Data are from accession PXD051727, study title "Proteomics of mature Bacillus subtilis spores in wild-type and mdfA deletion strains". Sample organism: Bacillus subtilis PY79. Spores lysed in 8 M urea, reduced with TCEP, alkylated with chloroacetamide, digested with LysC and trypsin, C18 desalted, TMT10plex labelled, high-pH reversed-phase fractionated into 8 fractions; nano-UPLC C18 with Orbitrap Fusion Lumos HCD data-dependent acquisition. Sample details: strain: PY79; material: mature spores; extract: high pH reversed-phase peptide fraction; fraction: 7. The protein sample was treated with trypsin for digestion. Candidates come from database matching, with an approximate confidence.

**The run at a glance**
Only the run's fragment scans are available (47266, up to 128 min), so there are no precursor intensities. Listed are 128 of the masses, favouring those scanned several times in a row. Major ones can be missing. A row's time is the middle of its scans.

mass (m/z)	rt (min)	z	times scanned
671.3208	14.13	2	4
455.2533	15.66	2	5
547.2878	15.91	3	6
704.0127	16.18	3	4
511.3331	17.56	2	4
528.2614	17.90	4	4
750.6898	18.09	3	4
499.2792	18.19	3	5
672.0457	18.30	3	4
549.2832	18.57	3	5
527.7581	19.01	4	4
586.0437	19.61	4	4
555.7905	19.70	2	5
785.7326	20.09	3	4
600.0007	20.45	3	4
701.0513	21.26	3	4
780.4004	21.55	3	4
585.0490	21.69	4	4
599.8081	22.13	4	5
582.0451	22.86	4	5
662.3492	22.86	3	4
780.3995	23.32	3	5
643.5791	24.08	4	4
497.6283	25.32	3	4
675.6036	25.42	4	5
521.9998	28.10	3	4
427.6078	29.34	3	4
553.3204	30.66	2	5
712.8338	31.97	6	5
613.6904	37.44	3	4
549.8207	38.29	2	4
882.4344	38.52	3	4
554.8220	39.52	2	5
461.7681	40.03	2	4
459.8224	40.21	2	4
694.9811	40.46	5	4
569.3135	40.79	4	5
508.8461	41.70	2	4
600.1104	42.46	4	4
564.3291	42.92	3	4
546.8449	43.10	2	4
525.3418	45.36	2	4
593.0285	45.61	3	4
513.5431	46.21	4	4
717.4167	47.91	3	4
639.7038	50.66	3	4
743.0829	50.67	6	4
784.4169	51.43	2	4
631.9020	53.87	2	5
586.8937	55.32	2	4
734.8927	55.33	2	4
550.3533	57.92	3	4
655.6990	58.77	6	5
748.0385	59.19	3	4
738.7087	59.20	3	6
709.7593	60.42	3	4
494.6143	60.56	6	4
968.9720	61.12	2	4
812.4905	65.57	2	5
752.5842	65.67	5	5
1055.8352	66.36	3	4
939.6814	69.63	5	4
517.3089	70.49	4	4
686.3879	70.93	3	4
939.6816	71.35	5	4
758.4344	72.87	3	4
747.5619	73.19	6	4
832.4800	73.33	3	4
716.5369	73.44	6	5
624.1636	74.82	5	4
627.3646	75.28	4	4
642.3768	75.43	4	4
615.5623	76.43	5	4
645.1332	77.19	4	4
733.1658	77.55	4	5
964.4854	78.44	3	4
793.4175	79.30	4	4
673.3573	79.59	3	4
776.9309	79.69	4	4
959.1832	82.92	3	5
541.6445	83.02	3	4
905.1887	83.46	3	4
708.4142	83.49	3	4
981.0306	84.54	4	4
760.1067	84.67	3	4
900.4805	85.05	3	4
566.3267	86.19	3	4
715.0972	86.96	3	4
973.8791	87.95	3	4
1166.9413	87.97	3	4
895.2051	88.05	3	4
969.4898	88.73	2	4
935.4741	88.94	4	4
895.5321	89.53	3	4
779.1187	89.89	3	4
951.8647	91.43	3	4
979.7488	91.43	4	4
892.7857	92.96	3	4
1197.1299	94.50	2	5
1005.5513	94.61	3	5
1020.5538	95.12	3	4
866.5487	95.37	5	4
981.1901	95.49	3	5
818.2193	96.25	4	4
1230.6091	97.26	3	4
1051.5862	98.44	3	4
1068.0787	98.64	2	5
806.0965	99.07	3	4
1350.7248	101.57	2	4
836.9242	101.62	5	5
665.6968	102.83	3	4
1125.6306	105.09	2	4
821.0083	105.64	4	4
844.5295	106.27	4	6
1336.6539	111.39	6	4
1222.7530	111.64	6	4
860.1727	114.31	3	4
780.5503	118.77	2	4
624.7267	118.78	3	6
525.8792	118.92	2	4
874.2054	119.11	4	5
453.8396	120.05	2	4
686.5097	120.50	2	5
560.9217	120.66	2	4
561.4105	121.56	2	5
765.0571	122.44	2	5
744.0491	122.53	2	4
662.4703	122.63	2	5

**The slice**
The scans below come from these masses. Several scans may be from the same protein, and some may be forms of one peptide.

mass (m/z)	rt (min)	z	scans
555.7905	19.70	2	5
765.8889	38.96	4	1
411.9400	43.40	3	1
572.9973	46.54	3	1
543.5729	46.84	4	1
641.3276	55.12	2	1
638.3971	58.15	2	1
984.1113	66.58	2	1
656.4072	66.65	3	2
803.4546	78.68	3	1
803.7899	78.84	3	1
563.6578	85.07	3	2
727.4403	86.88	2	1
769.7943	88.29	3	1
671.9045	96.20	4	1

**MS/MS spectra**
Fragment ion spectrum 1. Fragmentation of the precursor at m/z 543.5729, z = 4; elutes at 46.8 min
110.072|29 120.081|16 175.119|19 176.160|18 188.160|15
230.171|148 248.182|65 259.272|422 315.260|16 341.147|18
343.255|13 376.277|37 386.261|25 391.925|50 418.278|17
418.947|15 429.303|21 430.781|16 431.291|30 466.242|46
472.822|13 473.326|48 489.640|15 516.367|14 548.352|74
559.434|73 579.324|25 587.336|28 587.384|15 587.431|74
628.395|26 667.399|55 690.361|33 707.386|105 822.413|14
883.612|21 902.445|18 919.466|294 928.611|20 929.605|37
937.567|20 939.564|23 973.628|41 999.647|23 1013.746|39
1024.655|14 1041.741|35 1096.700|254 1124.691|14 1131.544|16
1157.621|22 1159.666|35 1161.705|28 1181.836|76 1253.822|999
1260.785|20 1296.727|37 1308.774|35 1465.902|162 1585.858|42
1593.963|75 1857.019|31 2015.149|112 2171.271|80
Peptide matches:
- (+229.16)-K(+229.16)PK(+229.16)PDPNQLSFGR	90%
Protein: Branched-chain-amino-acid aminotransferase 2 (ilvK, P39576)
Identified fragments:
110.072|29(?) 120.081|16(immonium F) 175.119|19(y1) 176.160|18(?) 188.160|15(?)
230.171|148(tag ion) 248.182|65(?) 259.272|422(?) 315.260|16(?) 341.147|18(?)
343.255|13(?) 376.277|37(?) 386.261|25(?) 391.925|50(?) 418.278|17(?)
418.947|15(?) 429.303|21(?) 430.781|16(?) 431.291|30(?) 466.242|46(y4)
472.822|13(?) 473.326|48(?) 489.640|15(?) 516.367|14(?) 548.352|74(?)
559.434|73(a1) 579.324|25(y5) 587.336|28(?) 587.384|15(?) 587.431|74(b1)
628.395|26(?) 667.399|55(internal-PK(+229.16)PD) 690.361|33(y6-NH3) 707.386|105(y6) 822.413|14(?)
883.612|21(?) 902.445|18(?) 919.466|294(?) 928.611|20(?) 929.605|37(?)
937.567|20(?) 939.564|23(?) 973.628|41(?) 999.647|23(?) 1013.746|39(a3)
1024.655|14(?) 1041.741|35(b3) 1096.700|254(?) 1124.691|14(?) 1131.544|16(?)
1157.621|22(?) 1159.666|35(?) 1161.705|28(?) 1181.836|76(?) 1253.822|999(b5)
1260.785|20(?) 1296.727|37(?) 1308.774|35(?) 1465.902|162(?) 1585.858|42(?)
1593.963|75(?) 1857.019|31(?) 2015.149|112(?) 2171.271|80(?)

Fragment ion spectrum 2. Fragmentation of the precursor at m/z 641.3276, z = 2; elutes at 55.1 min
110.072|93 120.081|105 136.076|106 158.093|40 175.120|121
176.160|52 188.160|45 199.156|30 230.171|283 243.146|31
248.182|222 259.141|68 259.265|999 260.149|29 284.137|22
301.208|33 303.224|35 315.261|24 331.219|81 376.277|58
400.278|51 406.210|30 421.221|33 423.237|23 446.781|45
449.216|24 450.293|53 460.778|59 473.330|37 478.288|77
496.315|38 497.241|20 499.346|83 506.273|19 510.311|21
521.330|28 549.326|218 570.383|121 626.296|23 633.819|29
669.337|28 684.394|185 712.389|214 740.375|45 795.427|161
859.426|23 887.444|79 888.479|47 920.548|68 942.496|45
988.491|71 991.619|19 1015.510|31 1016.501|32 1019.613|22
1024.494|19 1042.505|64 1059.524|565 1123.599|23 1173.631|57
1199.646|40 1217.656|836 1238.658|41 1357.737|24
Peptide matches:
- (+229.16)-TFAYM(+15.99)FTR	85%
Protein: Protein EcsB (ecsB, P55340)
Identified fragments:
110.072|93(?) 120.081|105(immonium F) 136.076|106(immonium Y) 158.093|40(y1-NH3) 175.120|121(y1)
176.160|52(?) 188.160|45(?) 199.156|30(?) 230.171|283(tag ion) 243.146|31(?)
248.182|222(?) 259.141|68(y2-NH3) 259.265|999(?) 260.149|29(?) 284.137|22(?)
301.208|33(?) 303.224|35(a1) 315.261|24(?) 331.219|81(b1) 376.277|58(?)
400.278|51(?) 406.210|30(y3-NH3) 421.221|33(?) 423.237|23(y3) 446.781|45(?)
449.216|24(?) 450.293|53(a2) 460.778|59(?) 473.330|37(?) 478.288|77(b2)
496.315|38(?) 497.241|20(?) 499.346|83(?) 506.273|19(y4-CH4SO) 510.311|21(?)
521.330|28(a3) 549.326|218(b3) 570.383|121(?) 626.296|23(?) 633.819|29(?)
669.337|28(y5-CH4SO) 684.394|185(a4) 712.389|214(b4) 740.375|45(y6-CH4SO) 795.427|161(b5-CH4SO)
859.426|23(b5) 887.444|79(y7-CH4SO) 888.479|47(?) 920.548|68(?) 942.496|45(b6-CH4SO)
988.491|71(b6-H2O) 991.619|19(?) 1015.510|31(?) 1016.501|32(?) 1019.613|22(?)
1024.494|19(?) 1042.505|64(?) 1059.524|565(?) 1123.599|23(?) 1173.631|57(?)
1199.646|40(?) 1217.656|836(?) 1238.658|41(?) 1357.737|24(?)

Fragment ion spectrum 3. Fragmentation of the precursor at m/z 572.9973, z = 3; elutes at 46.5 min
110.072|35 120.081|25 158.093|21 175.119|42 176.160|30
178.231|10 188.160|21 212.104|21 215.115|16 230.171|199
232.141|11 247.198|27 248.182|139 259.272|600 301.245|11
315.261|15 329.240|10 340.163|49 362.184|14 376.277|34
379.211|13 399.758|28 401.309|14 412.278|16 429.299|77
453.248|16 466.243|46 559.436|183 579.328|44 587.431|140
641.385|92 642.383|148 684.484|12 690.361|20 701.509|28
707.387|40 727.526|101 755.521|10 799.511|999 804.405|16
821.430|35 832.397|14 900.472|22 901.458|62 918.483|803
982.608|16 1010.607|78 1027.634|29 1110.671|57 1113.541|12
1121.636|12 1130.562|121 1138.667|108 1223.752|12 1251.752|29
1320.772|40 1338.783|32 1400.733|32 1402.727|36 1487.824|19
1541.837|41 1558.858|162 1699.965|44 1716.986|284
Compared with scan 1, this peptide measures about 454.29 Da lighter. The peaks in common include that scan's b1, y1, y4, y5 and y6. Shifted by that mass: scan 1's b5 to 799.51 (b3 here).
Peptide matches:
- (+229.16)-K(+229.16)PDPNQLSFGR	99%
Protein: Branched-chain-amino-acid aminotransferase 2 (ilvK, P39576)
Identified fragments:
110.072|35(?) 120.081|25(immonium F) 158.093|21(y1-NH3) 175.119|42(y1) 176.160|30(?)
178.231|10(?) 188.160|21(?) 212.104|21(internal-PN) 215.115|16(y2-NH3) 230.171|199(tag ion)
232.141|11(y2) 247.198|27(?) 248.182|139(?) 259.272|600(?) 301.245|11(?)
315.261|15(?) 329.240|10(?) 340.163|49(internal-PNQ) 362.184|14(y3-NH3) 376.277|34(?)
379.211|13(y3) 399.758|28(?) 401.309|14(?) 412.278|16(?) 429.299|77(?)
453.248|16(internal-PNQL) 466.243|46(y4) 559.436|183(a1) 579.328|44(y5) 587.431|140(b1)
641.385|92(?) 642.383|148(?) 684.484|12(b2) 690.361|20(y6-NH3) 701.509|28(?)
707.387|40(y6) 727.526|101(?) 755.521|10(?) 799.511|999(b3) 804.405|16(y7-NH3)
821.430|35(y7) 832.397|14(?) 900.472|22(y8-H2O) 901.458|62(y8-NH3) 918.483|803(y8)
982.608|16(a5) 1010.607|78(b5) 1027.634|29(?) 1110.671|57(a6) 1113.541|12(y10-NH3)
1121.636|12(b6-NH3) 1130.562|121(y10) 1138.667|108(b6) 1223.752|12(a7) 1251.752|29(b7)
1320.772|40(b8-H2O) 1338.783|32(b8) 1400.733|32(?) 1402.727|36(?) 1487.824|19(?)
1541.837|41(?) 1558.858|162(?) 1699.965|44(?) 1716.986|284(precursor)

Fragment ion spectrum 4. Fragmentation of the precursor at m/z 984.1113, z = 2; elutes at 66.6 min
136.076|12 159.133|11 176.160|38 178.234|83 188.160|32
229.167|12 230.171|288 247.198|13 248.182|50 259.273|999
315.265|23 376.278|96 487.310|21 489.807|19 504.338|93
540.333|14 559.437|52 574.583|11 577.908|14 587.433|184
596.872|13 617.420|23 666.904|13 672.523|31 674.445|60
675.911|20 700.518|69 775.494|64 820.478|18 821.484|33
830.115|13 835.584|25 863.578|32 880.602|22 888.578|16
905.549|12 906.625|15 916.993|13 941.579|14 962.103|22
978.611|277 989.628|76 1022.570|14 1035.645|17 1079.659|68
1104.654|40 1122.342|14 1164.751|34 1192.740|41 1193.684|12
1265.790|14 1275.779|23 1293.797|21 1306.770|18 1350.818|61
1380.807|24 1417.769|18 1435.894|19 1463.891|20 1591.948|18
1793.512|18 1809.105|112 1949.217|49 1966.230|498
Peptide matches:
- (+229.16)-K(+229.16)LYDTITGIQK(+229.16)	99%
Protein: Branched-chain-amino-acid aminotransferase 2 (ilvK, P39576)
Identified fragments:
136.076|12(immonium Y) 159.133|11(?) 176.160|38(?) 178.234|83(?) 188.160|32(?)
229.167|12(?) 230.171|288(tag ion) 247.198|13(?) 248.182|50(?) 259.273|999(?)
315.265|23(?) 376.278|96(y1) 487.310|21(y2-NH3) 489.807|19(?) 504.338|93(y2)
540.333|14(b5++) 559.437|52(a1) 574.583|11(?) 577.908|14(?) 587.433|184(b1)
596.872|13(b6++) 617.420|23(y3) 666.904|13(b8-H2O++) 672.523|31(a2) 674.445|60(y4)
675.911|20(b8++) 700.518|69(b2) 775.494|64(y5) 820.478|18(?) 821.484|33(?)
830.115|13(?) 835.584|25(a3) 863.578|32(b3) 880.602|22(?) 888.578|16(y6)
905.549|12(?) 906.625|15(?) 916.993|13(?) 941.579|14(?) 962.103|22(?)
978.611|277(b4) 989.628|76(y7) 1022.570|14(?) 1035.645|17(?) 1079.659|68(b5)
1104.654|40(y8) 1122.342|14(?) 1164.751|34(a6) 1192.740|41(b6) 1193.684|12(?)
1265.790|14(a7) 1275.779|23(b7-H2O) 1293.797|21(b7) 1306.770|18(?) 1350.818|61(b8)
1380.807|24(y10) 1417.769|18(?) 1435.894|19(a9) 1463.891|20(b9) 1591.948|18(b10)
1793.512|18(?) 1809.105|112(?) 1949.217|49(?) 1966.230|498(?)

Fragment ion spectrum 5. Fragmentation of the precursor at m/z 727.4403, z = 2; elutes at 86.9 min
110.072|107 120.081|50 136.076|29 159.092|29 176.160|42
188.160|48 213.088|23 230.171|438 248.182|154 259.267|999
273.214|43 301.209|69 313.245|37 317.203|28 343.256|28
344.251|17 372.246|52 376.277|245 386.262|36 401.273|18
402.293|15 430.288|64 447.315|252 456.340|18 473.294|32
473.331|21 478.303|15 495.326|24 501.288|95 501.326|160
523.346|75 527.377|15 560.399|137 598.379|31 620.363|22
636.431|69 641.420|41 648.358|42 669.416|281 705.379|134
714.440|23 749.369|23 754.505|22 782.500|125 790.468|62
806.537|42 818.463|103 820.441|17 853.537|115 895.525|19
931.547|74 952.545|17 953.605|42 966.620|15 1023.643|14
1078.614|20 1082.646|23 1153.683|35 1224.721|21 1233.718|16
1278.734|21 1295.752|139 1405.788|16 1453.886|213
Peptide matches:
- (+229.16)-AAEFGILFK(+229.16)	90%
Protein: Copper-exporting P-type ATPase (copA, O32220)
Identified fragments:
110.072|107(?) 120.081|50(immonium F) 136.076|29(?) 159.092|29(?) 176.160|42(?)
188.160|48(?) 213.088|23(?) 230.171|438(tag ion) 248.182|154(?) 259.267|999(?)
273.214|43(a1) 301.209|69(b1) 313.245|37(?) 317.203|28(?) 343.256|28(?)
344.251|17(a2) 372.246|52(b2) 376.277|245(y1) 386.262|36(?) 401.273|18(?)
402.293|15(?) 430.288|64(?) 447.315|252(?) 456.340|18(?) 473.294|32(a3)
473.331|21(?) 478.303|15(?) 495.326|24(?) 501.288|95(b3) 501.326|160(?)
523.346|75(y2) 527.377|15(?) 560.399|137(?) 598.379|31(?) 620.363|22(a4)
636.431|69(y3) 641.420|41(?) 648.358|42(b4) 669.416|281(?) 705.379|134(b5)
714.440|23(?) 749.369|23(?) 754.505|22(?) 782.500|125(?) 790.468|62(a6)
806.537|42(y5) 818.463|103(b6) 820.441|17(?) 853.537|115(?) 895.525|19(?)
931.547|74(b7) 952.545|17(?) 953.605|42(y6) 966.620|15(?) 1023.643|14(?)
1078.614|20(b8) 1082.646|23(y7) 1153.683|35(y8) 1224.721|21(?) 1233.718|16(?)
1278.734|21(?) 1295.752|139(?) 1405.788|16(?) 1453.886|213(precursor)

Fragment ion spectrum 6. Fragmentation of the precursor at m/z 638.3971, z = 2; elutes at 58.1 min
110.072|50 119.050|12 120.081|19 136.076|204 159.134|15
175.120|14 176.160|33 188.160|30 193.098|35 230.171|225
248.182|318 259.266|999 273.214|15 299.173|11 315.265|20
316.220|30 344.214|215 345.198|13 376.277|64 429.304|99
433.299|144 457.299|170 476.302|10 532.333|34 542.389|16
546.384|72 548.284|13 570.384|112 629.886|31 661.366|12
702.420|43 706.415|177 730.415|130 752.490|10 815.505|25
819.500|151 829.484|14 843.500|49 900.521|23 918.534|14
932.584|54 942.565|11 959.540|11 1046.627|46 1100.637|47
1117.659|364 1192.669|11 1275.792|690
Peptide matches:
- (+229.16)-NIIC(+57.02)IGK(+229.16)	99%
Protein: Oxaloacetate tautomerase YisK (yisK, O06724)
Identified fragments:
110.072|50(?) 119.050|12(?) 120.081|19(?) 136.076|204(?) 159.134|15(?)
175.120|14(?) 176.160|33(?) 188.160|30(?) 193.098|35(?) 230.171|225(tag ion)
248.182|318(?) 259.266|999(?) 273.214|15(?) 299.173|11(?) 315.265|20(?)
316.220|30(a1) 344.214|215(b1) 345.198|13(y4-NH3++) 376.277|64(y1) 429.304|99(a2)
433.299|144(y2) 457.299|170(b2) 476.302|10(?) 532.333|34(?) 542.389|16(a3)
546.384|72(y3) 548.284|13(?) 570.384|112(b3) 629.886|31(precursor-NH3++) 661.366|12(?)
702.420|43(a4) 706.415|177(y4) 730.415|130(b4) 752.490|10(?) 815.505|25(a5)
819.500|151(y5) 829.484|14(?) 843.500|49(b5) 900.521|23(b6) 918.534|14(?)
932.584|54(y6) 942.565|11(?) 959.540|11(?) 1046.627|46(?) 1100.637|47(?)
1117.659|364(?) 1192.669|11(?) 1275.792|690(precursor)

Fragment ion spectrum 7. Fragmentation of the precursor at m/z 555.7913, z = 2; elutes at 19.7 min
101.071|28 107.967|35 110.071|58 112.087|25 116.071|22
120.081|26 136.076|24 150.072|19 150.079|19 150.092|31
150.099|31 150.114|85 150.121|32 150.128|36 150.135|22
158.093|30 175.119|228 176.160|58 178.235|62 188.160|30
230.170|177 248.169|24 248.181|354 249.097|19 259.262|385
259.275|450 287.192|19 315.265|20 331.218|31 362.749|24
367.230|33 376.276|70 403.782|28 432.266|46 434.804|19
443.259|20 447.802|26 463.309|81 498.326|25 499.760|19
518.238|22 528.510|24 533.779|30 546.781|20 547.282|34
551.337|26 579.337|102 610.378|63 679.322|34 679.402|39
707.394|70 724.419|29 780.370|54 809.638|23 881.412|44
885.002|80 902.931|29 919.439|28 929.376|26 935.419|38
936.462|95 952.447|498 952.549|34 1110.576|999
Peptide matches:
- (+229.16)-TTFQNDR	95%
Protein: Protein EcsB (ecsB, P55340)
Identified fragments:
101.071|28(immonium Q) 107.967|35(?) 110.071|58(?) 112.087|25(immonium R-NH3) 116.071|22(?)
120.081|26(immonium F) 136.076|24(?) 150.072|19(?) 150.079|19(?) 150.092|31(?)
150.099|31(?) 150.114|85(?) 150.121|32(?) 150.128|36(?) 150.135|22(?)
158.093|30(y1-NH3) 175.119|228(y1) 176.160|58(?) 178.235|62(?) 188.160|30(?)
230.170|177(tag ion) 248.169|24(?) 248.181|354(?) 249.097|19(?) 259.262|385(?)
259.275|450(?) 287.192|19(?) 315.265|20(?) 331.218|31(b1) 362.749|24(?)
367.230|33(?) 376.276|70(?) 403.782|28(?) 432.266|46(b2) 434.804|19(?)
443.259|20(?) 447.802|26(?) 463.309|81(?) 498.326|25(?) 499.760|19(?)
518.238|22(?) 528.510|24(?) 533.779|30(?) 546.781|20(precursor-H2O++) 547.282|34(precursor-NH3++)
551.337|26(a3) 579.337|102(b3) 610.378|63(?) 679.322|34(y5) 679.402|39(a4)
707.394|70(b4) 724.419|29(?) 780.370|54(y6) 809.638|23(?) 881.412|44(?)
885.002|80(?) 902.931|29(?) 919.439|28(b6-NH3) 929.376|26(?) 935.419|38(?)
936.462|95(b6) 952.447|498(?) 952.549|34(?) 1110.576|999(precursor)

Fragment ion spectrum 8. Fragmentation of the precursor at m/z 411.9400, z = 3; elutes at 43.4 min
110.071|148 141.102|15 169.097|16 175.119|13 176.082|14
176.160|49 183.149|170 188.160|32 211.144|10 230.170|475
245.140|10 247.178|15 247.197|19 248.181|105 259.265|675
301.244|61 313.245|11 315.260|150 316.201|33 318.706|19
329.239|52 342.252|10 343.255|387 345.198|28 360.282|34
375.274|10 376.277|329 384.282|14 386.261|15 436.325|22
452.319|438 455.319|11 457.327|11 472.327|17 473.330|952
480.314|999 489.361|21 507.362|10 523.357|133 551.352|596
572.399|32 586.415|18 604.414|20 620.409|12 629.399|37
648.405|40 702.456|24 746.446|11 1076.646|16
Peptide matches:
- (+229.16)-LHAPIPK(+229.16)	99%
Protein: Oxaloacetate tautomerase YisK (yisK, O06724)
Identified fragments:
110.071|148(immonium H) 141.102|15(internal-AP-CO) 169.097|16(internal-AP) 175.119|13(?) 176.082|14(?)
176.160|49(?) 183.149|170(internal-PI-CO) 188.160|32(?) 211.144|10(internal-PI) 230.170|475(tag ion)
245.140|10(?) 247.178|15(?) 247.197|19(?) 248.181|105(?) 259.265|675(?)
301.244|61(?) 313.245|11(?) 315.260|150(a1) 316.201|33(?) 318.706|19(?)
329.239|52(?) 342.252|10(?) 343.255|387(b1) 345.198|28(?) 360.282|34(?)
375.274|10(?) 376.277|329(y1) 384.282|14(?) 386.261|15(?) 436.325|22(?)
452.319|438(a2) 455.319|11(y2-H2O) 457.327|11(?) 472.327|17(?) 473.330|952(y2)
480.314|999(b2) 489.361|21(?) 507.362|10(?) 523.357|133(a3) 551.352|596(b3)
572.399|32(?) 586.415|18(y3) 604.414|20(?) 620.409|12(a4) 629.399|37(?)
648.405|40(b4) 702.456|24(?) 746.446|11(?) 1076.646|16(?)

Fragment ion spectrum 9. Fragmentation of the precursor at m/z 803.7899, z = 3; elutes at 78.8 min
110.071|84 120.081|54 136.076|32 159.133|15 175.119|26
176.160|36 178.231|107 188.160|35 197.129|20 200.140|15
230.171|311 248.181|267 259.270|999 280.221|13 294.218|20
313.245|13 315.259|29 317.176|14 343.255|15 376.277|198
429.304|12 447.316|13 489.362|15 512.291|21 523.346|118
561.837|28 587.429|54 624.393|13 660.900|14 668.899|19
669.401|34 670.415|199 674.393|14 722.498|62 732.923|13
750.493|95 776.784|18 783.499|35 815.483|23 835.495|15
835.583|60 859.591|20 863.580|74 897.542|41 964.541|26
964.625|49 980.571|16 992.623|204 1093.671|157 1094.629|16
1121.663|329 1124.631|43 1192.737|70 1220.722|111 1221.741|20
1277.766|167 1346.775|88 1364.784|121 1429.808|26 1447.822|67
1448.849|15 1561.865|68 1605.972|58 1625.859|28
Peptide matches:
- (+229.16)-K(+229.16)YIEEVGSM(+15.99)NIFFK(+229.16) as its M+1 isotope	99%
Protein: Branched-chain-amino-acid aminotransferase 2 (ilvK, P39576)
Identified fragments:
110.071|84(?) 120.081|54(immonium F) 136.076|32(immonium Y) 159.133|15(?) 175.119|26(?)
176.160|36(?) 178.231|107(?) 188.160|35(?) 197.129|20(?) 200.140|15(?)
230.171|311(tag ion) 248.181|267(?) 259.270|999(?) 280.221|13(?) 294.218|20(b1++)
313.245|13(?) 315.259|29(?) 317.176|14(?) 343.255|15(?) 376.277|198(y1)
429.304|12(?) 447.316|13(?) 489.362|15(?) 512.291|21(?) 523.346|118(y2)
561.837|28(?) 587.429|54(b1) 624.393|13(?) 660.900|14(?) 668.899|19(?)
669.401|34(?) 670.415|199(y3) 674.393|14(?) 722.498|62(a2) 732.923|13(?)
750.493|95(b2) 776.784|18(?) 783.499|35(y4) 815.483|23(?) 835.495|15(?)
835.583|60(a3) 859.591|20(?) 863.580|74(b3) 897.542|41(y5) 964.541|26(?)
964.625|49(a4) 980.571|16(?) 992.623|204(b4) 1093.671|157(a5) 1094.629|16(?)
1121.663|329(b5) 1124.631|43(y8-CH4SO) 1192.737|70(a6) 1220.722|111(b6) 1221.741|20(?)
1277.766|167(?) 1346.775|88(b8-H2O) 1364.784|121(b8) 1429.808|26(?) 1447.822|67(b9-CH4SO)
1448.849|15(?) 1561.865|68(b10-CH4SO) 1605.972|58(?) 1625.859|28(b10)

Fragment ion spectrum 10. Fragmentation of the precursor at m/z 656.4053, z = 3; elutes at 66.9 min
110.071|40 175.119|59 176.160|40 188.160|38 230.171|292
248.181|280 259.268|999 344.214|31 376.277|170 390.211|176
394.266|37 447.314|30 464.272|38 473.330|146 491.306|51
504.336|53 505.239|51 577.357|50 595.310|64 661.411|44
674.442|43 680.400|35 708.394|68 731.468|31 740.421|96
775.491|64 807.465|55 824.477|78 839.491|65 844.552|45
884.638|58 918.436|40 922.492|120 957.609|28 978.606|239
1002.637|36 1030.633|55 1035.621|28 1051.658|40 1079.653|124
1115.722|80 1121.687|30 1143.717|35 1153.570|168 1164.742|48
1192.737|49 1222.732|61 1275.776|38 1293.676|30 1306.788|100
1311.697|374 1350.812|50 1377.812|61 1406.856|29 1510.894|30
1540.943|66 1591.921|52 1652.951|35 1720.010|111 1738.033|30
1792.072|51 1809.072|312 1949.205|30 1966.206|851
The same neutral mass as scan 4, at another charge and at about the same time. The peaks in common include scan 4's b4, b5, b6, b8, y1, y2, y4 and y5.
Peptide matches:
- (+229.16)-K(+229.16)LYDTITGIQK(+229.16)	90%
Protein: Branched-chain-amino-acid aminotransferase 2 (ilvK, P39576)
Identified fragments:
110.071|40(?) 175.119|59(?) 176.160|40(?) 188.160|38(?) 230.171|292(tag ion)
248.181|280(?) 259.268|999(?) 344.214|31(?) 376.277|170(y1) 390.211|176(?)
394.266|37(?) 447.314|30(?) 464.272|38(?) 473.330|146(?) 491.306|51(?)
504.336|53(y2) 505.239|51(?) 577.357|50(?) 595.310|64(?) 661.411|44(?)
674.442|43(y4) 680.400|35(?) 708.394|68(?) 731.468|31(?) 740.421|96(?)
775.491|64(y5) 807.465|55(?) 824.477|78(?) 839.491|65(?) 844.552|45(?)
884.638|58(?) 918.436|40(?) 922.492|120(?) 957.609|28(?) 978.606|239(b4)
1002.637|36(?) 1030.633|55(?) 1035.621|28(?) 1051.658|40(a5) 1079.653|124(b5)
1115.722|80(?) 1121.687|30(?) 1143.717|35(?) 1153.570|168(?) 1164.742|48(a6)
1192.737|49(b6) 1222.732|61(?) 1275.776|38(b7-H2O) 1293.676|30(?) 1306.788|100(?)
1311.697|374(?) 1350.812|50(b8) 1377.812|61(?) 1406.856|29(?) 1510.894|30(?)
1540.943|66(?) 1591.921|52(?) 1652.951|35(?) 1720.010|111(?) 1738.033|30(?)
1792.072|51(?) 1809.072|312(?) 1949.205|30(?) 1966.206|851(?)

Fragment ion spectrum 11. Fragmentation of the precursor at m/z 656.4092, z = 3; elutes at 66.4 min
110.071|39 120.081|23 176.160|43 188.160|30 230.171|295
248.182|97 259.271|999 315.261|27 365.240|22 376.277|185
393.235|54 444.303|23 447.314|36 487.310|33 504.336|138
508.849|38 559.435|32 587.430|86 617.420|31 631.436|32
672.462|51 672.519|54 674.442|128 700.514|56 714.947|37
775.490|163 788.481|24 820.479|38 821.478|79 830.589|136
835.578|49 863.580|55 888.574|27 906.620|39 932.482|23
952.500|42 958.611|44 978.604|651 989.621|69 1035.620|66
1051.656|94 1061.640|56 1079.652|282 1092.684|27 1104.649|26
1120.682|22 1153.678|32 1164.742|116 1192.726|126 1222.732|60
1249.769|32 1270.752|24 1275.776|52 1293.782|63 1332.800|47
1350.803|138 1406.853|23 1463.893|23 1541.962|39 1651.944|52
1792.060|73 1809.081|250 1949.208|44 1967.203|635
Same neutral mass as scan 4, at another charge and at about the same time. Shared peaks include that scan's y1, y2, y3, y4, y5, y6, y7 and y8.
Peptide matches:
- (+229.16)-K(+229.16)LYDTITGIQK(+229.16)	99%
Protein: Branched-chain-amino-acid aminotransferase 2 (ilvK, P39576)
Identified fragments:
110.071|39(?) 120.081|23(?) 176.160|43(?) 188.160|30(?) 230.171|295(tag ion)
248.182|97(?) 259.271|999(?) 315.261|27(?) 365.240|22(?) 376.277|185(y1)
393.235|54(?) 444.303|23(?) 447.314|36(?) 487.310|33(y2-NH3) 504.336|138(y2)
508.849|38(?) 559.435|32(a1) 587.430|86(b1) 617.420|31(y3) 631.436|32(?)
672.462|51(?) 672.519|54(a2) 674.442|128(y4) 700.514|56(b2) 714.947|37(?)
775.490|163(y5) 788.481|24(?) 820.479|38(?) 821.478|79(?) 830.589|136(?)
835.578|49(a3) 863.580|55(b3) 888.574|27(y6) 906.620|39(?) 932.482|23(?)
952.500|42(?) 958.611|44(?) 978.604|651(b4) 989.621|69(y7) 1035.620|66(?)
1051.656|94(a5) 1061.640|56(b5-H2O) 1079.652|282(b5) 1092.684|27(?) 1104.649|26(y8)
1120.682|22(?) 1153.678|32(?) 1164.742|116(?) 1192.726|126(?) 1222.732|60(?)
1249.769|32(?) 1270.752|24(?) 1275.776|52(b7-H2O) 1293.782|63(b7) 1332.800|47(b8-H2O)
1350.803|138(b8) 1406.853|23(?) 1463.893|23(b9) 1541.962|39(?) 1651.944|52(?)
1792.060|73(?) 1809.081|250(?) 1949.208|44(?) 1967.203|635(?)

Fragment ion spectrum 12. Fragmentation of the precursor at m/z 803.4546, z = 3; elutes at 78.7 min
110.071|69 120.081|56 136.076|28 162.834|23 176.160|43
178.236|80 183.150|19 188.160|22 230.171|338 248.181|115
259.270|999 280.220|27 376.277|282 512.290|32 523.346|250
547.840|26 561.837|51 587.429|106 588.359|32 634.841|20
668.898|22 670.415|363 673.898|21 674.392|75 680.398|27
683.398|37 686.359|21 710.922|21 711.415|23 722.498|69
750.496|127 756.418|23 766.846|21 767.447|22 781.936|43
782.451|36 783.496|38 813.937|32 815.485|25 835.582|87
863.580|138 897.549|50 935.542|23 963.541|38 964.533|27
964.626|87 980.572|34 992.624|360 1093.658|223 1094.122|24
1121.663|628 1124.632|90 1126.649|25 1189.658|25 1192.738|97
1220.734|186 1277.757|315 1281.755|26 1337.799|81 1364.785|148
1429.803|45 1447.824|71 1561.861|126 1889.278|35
Peptide matches:
- (+229.16)-K(+229.16)YIEEVGSM(+15.99)NIFFK(+229.16)	99%
Protein: Branched-chain-amino-acid aminotransferase 2 (ilvK, P39576)
Identified fragments:
110.071|69(?) 120.081|56(immonium F) 136.076|28(immonium Y) 162.834|23(?) 176.160|43(?)
178.236|80(?) 183.150|19(?) 188.160|22(?) 230.171|338(tag ion) 248.181|115(?)
259.270|999(?) 280.220|27(?) 376.277|282(y1) 512.290|32(?) 523.346|250(y2)
547.840|26(?) 561.837|51(?) 587.429|106(b1) 588.359|32(?) 634.841|20(?)
668.898|22(?) 670.415|363(y3) 673.898|21(b8-H2O++) 674.392|75(b8-NH3++) 680.398|27(?)
683.398|37(?) 686.359|21(?) 710.922|21(?) 711.415|23(?) 722.498|69(a2)
750.496|127(b2) 756.418|23(b9++) 766.846|21(?) 767.447|22(?) 781.936|43(?)
782.451|36(?) 783.496|38(y4) 813.937|32(?) 815.485|25(?) 835.582|87(a3)
863.580|138(b3) 897.549|50(y5) 935.542|23(?) 963.541|38(?) 964.533|27(?)
964.626|87(a4) 980.572|34(?) 992.624|360(b4) 1093.658|223(?) 1094.122|24(?)
1121.663|628(b5) 1124.632|90(y8-CH4SO) 1126.649|25(?) 1189.658|25(?) 1192.738|97(a6)
1220.734|186(b6) 1277.757|315(b7) 1281.755|26(?) 1337.799|81(?) 1364.785|148(b8)
1429.803|45(?) 1447.824|71(b9-CH4SO) 1561.861|126(b10-CH4SO) 1889.278|35(?)

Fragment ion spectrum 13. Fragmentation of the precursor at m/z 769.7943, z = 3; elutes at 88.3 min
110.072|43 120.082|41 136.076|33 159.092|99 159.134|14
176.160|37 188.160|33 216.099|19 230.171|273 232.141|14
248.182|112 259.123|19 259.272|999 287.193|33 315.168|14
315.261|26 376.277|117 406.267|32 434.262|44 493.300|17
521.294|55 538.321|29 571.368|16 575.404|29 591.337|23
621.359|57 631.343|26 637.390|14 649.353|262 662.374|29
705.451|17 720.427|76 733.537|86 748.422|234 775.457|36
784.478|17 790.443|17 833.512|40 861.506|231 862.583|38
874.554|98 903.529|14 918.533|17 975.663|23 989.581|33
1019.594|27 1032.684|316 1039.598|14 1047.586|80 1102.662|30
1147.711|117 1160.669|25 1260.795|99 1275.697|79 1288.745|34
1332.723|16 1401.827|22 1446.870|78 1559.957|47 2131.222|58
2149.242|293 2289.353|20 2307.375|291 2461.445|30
Peptide matches:
- (+229.16)-GFSQVLWLDGIEK(+229.16)K(+229.16)	99%
Protein: Branched-chain-amino-acid aminotransferase 2 (ilvK, P39576)
Identified fragments:
110.072|43(?) 120.082|41(immonium F) 136.076|33(?) 159.092|99(immonium W) 159.134|14(?)
176.160|37(?) 188.160|33(?) 216.099|19(internal-SQ) 230.171|273(tag ion) 232.141|14(?)
248.182|112(?) 259.123|19(?) 259.272|999(?) 287.193|33(b1) 315.168|14(internal-SQV)
315.261|26(?) 376.277|117(y1) 406.267|32(a2) 434.262|44(b2) 493.300|17(a3)
521.294|55(b3) 538.321|29(?) 571.368|16(?) 575.404|29(?) 591.337|23(?)
621.359|57(a4) 631.343|26(b4-H2O) 637.390|14(?) 649.353|262(b4) 662.374|29(?)
705.451|17(?) 720.427|76(a5) 733.537|86(y2) 748.422|234(b5) 775.457|36(?)
784.478|17(?) 790.443|17(?) 833.512|40(a6) 861.506|231(b6) 862.583|38(y3)
874.554|98(?) 903.529|14(?) 918.533|17(?) 975.663|23(y4) 989.581|33(?)
1019.594|27(a7) 1032.684|316(y5) 1039.598|14(?) 1047.586|80(b7) 1102.662|30(?)
1147.711|117(y6) 1160.669|25(b8) 1260.795|99(y7) 1275.697|79(b9) 1288.745|34(?)
1332.723|16(b10) 1401.827|22(?) 1446.870|78(y8) 1559.957|47(y9) 2131.222|58(?)
2149.242|293(?) 2289.353|20(?) 2307.375|291(precursor) 2461.445|30(?)

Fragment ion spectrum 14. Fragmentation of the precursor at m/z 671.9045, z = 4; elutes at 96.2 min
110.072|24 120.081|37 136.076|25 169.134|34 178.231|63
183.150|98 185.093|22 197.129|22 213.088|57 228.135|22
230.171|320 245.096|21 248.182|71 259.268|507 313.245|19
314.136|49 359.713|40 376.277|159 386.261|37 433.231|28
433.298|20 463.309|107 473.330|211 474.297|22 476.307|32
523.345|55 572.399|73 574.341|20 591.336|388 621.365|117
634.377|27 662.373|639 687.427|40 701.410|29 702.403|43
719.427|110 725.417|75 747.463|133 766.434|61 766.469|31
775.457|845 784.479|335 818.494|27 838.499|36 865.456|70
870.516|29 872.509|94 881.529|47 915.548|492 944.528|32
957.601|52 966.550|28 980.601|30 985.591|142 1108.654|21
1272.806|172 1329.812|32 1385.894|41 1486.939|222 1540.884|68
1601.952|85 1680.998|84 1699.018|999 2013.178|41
Peptide matches: none found

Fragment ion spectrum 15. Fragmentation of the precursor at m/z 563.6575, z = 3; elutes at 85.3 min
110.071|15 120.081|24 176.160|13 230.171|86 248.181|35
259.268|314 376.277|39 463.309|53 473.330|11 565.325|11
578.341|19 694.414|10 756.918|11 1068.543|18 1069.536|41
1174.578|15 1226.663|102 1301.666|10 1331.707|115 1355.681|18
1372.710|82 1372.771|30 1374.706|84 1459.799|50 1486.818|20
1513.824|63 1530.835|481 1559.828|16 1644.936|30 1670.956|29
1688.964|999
Peptide matches: no reliable match

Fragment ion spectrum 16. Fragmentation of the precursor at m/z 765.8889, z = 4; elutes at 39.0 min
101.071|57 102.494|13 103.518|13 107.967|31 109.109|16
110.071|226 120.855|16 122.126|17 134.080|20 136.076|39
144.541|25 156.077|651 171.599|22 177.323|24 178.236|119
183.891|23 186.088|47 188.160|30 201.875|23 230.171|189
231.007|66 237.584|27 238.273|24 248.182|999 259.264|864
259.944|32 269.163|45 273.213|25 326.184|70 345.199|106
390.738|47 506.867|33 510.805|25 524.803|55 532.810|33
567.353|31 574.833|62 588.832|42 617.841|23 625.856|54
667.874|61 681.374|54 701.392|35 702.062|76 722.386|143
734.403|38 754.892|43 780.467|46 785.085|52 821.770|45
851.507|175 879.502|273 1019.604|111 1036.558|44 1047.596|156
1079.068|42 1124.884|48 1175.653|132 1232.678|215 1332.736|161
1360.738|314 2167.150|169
Peptide matches: not identified

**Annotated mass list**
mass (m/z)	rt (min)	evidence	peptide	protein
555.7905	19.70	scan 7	(+229.16)-TTFQNDR	ecsB
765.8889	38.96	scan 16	unknown	-
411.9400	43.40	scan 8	(+229.16)-LHAPIPK(+229.16)	yisK
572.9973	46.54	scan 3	(+229.16)-K(+229.16)PDPNQLSFGR	ilvK
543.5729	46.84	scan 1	(+229.16)-K(+229.16)PK(+229.16)PDPNQLSFGR	ilvK
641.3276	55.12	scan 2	(+229.16)-TFAYM(+15.99)FTR	ecsB
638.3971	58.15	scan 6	(+229.16)-NIIC(+57.02)IGK(+229.16)	yisK
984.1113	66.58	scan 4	(+229.16)-K(+229.16)LYDTITGIQK(+229.16)	ilvK
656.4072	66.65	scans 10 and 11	(+229.16)-K(+229.16)LYDTITGIQK(+229.16)	ilvK
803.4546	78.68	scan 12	(+229.16)-K(+229.16)YIEEVGSM(+15.99)NIFFK(+229.16)	ilvK
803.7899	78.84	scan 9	(+229.16)-K(+229.16)YIEEVGSM(+15.99)NIFFK(+229.16) as its M+1 isotope	ilvK
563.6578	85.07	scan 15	unknown	-
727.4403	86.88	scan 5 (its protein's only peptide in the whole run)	(+229.16)-AAEFGILFK(+229.16)	copA (rests on one peptide)
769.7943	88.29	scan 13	(+229.16)-GFSQVLWLDGIEK(+229.16)K(+229.16)	ilvK
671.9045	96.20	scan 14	unknown	-

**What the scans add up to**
- Scans 1, 3, 4, 9, 10, 11, 12 and 13: 5 peptides of Branched-chain-amino-acid aminotransferase 2 (ilvK, P39576). These scans cover residues 15-27, 216-242 and 333-343 of its 363 residues.
- Scans 2 and 7: 2 peptides of Protein EcsB (ecsB, P55340). These scans cover residues 158-164 and 269-276 of its 408 residues.
- Scans 6 and 8: 2 peptides of Oxaloacetate tautomerase YisK (yisK, O06724). These scans cover residues 83-89 and 93-99 of its 301 residues.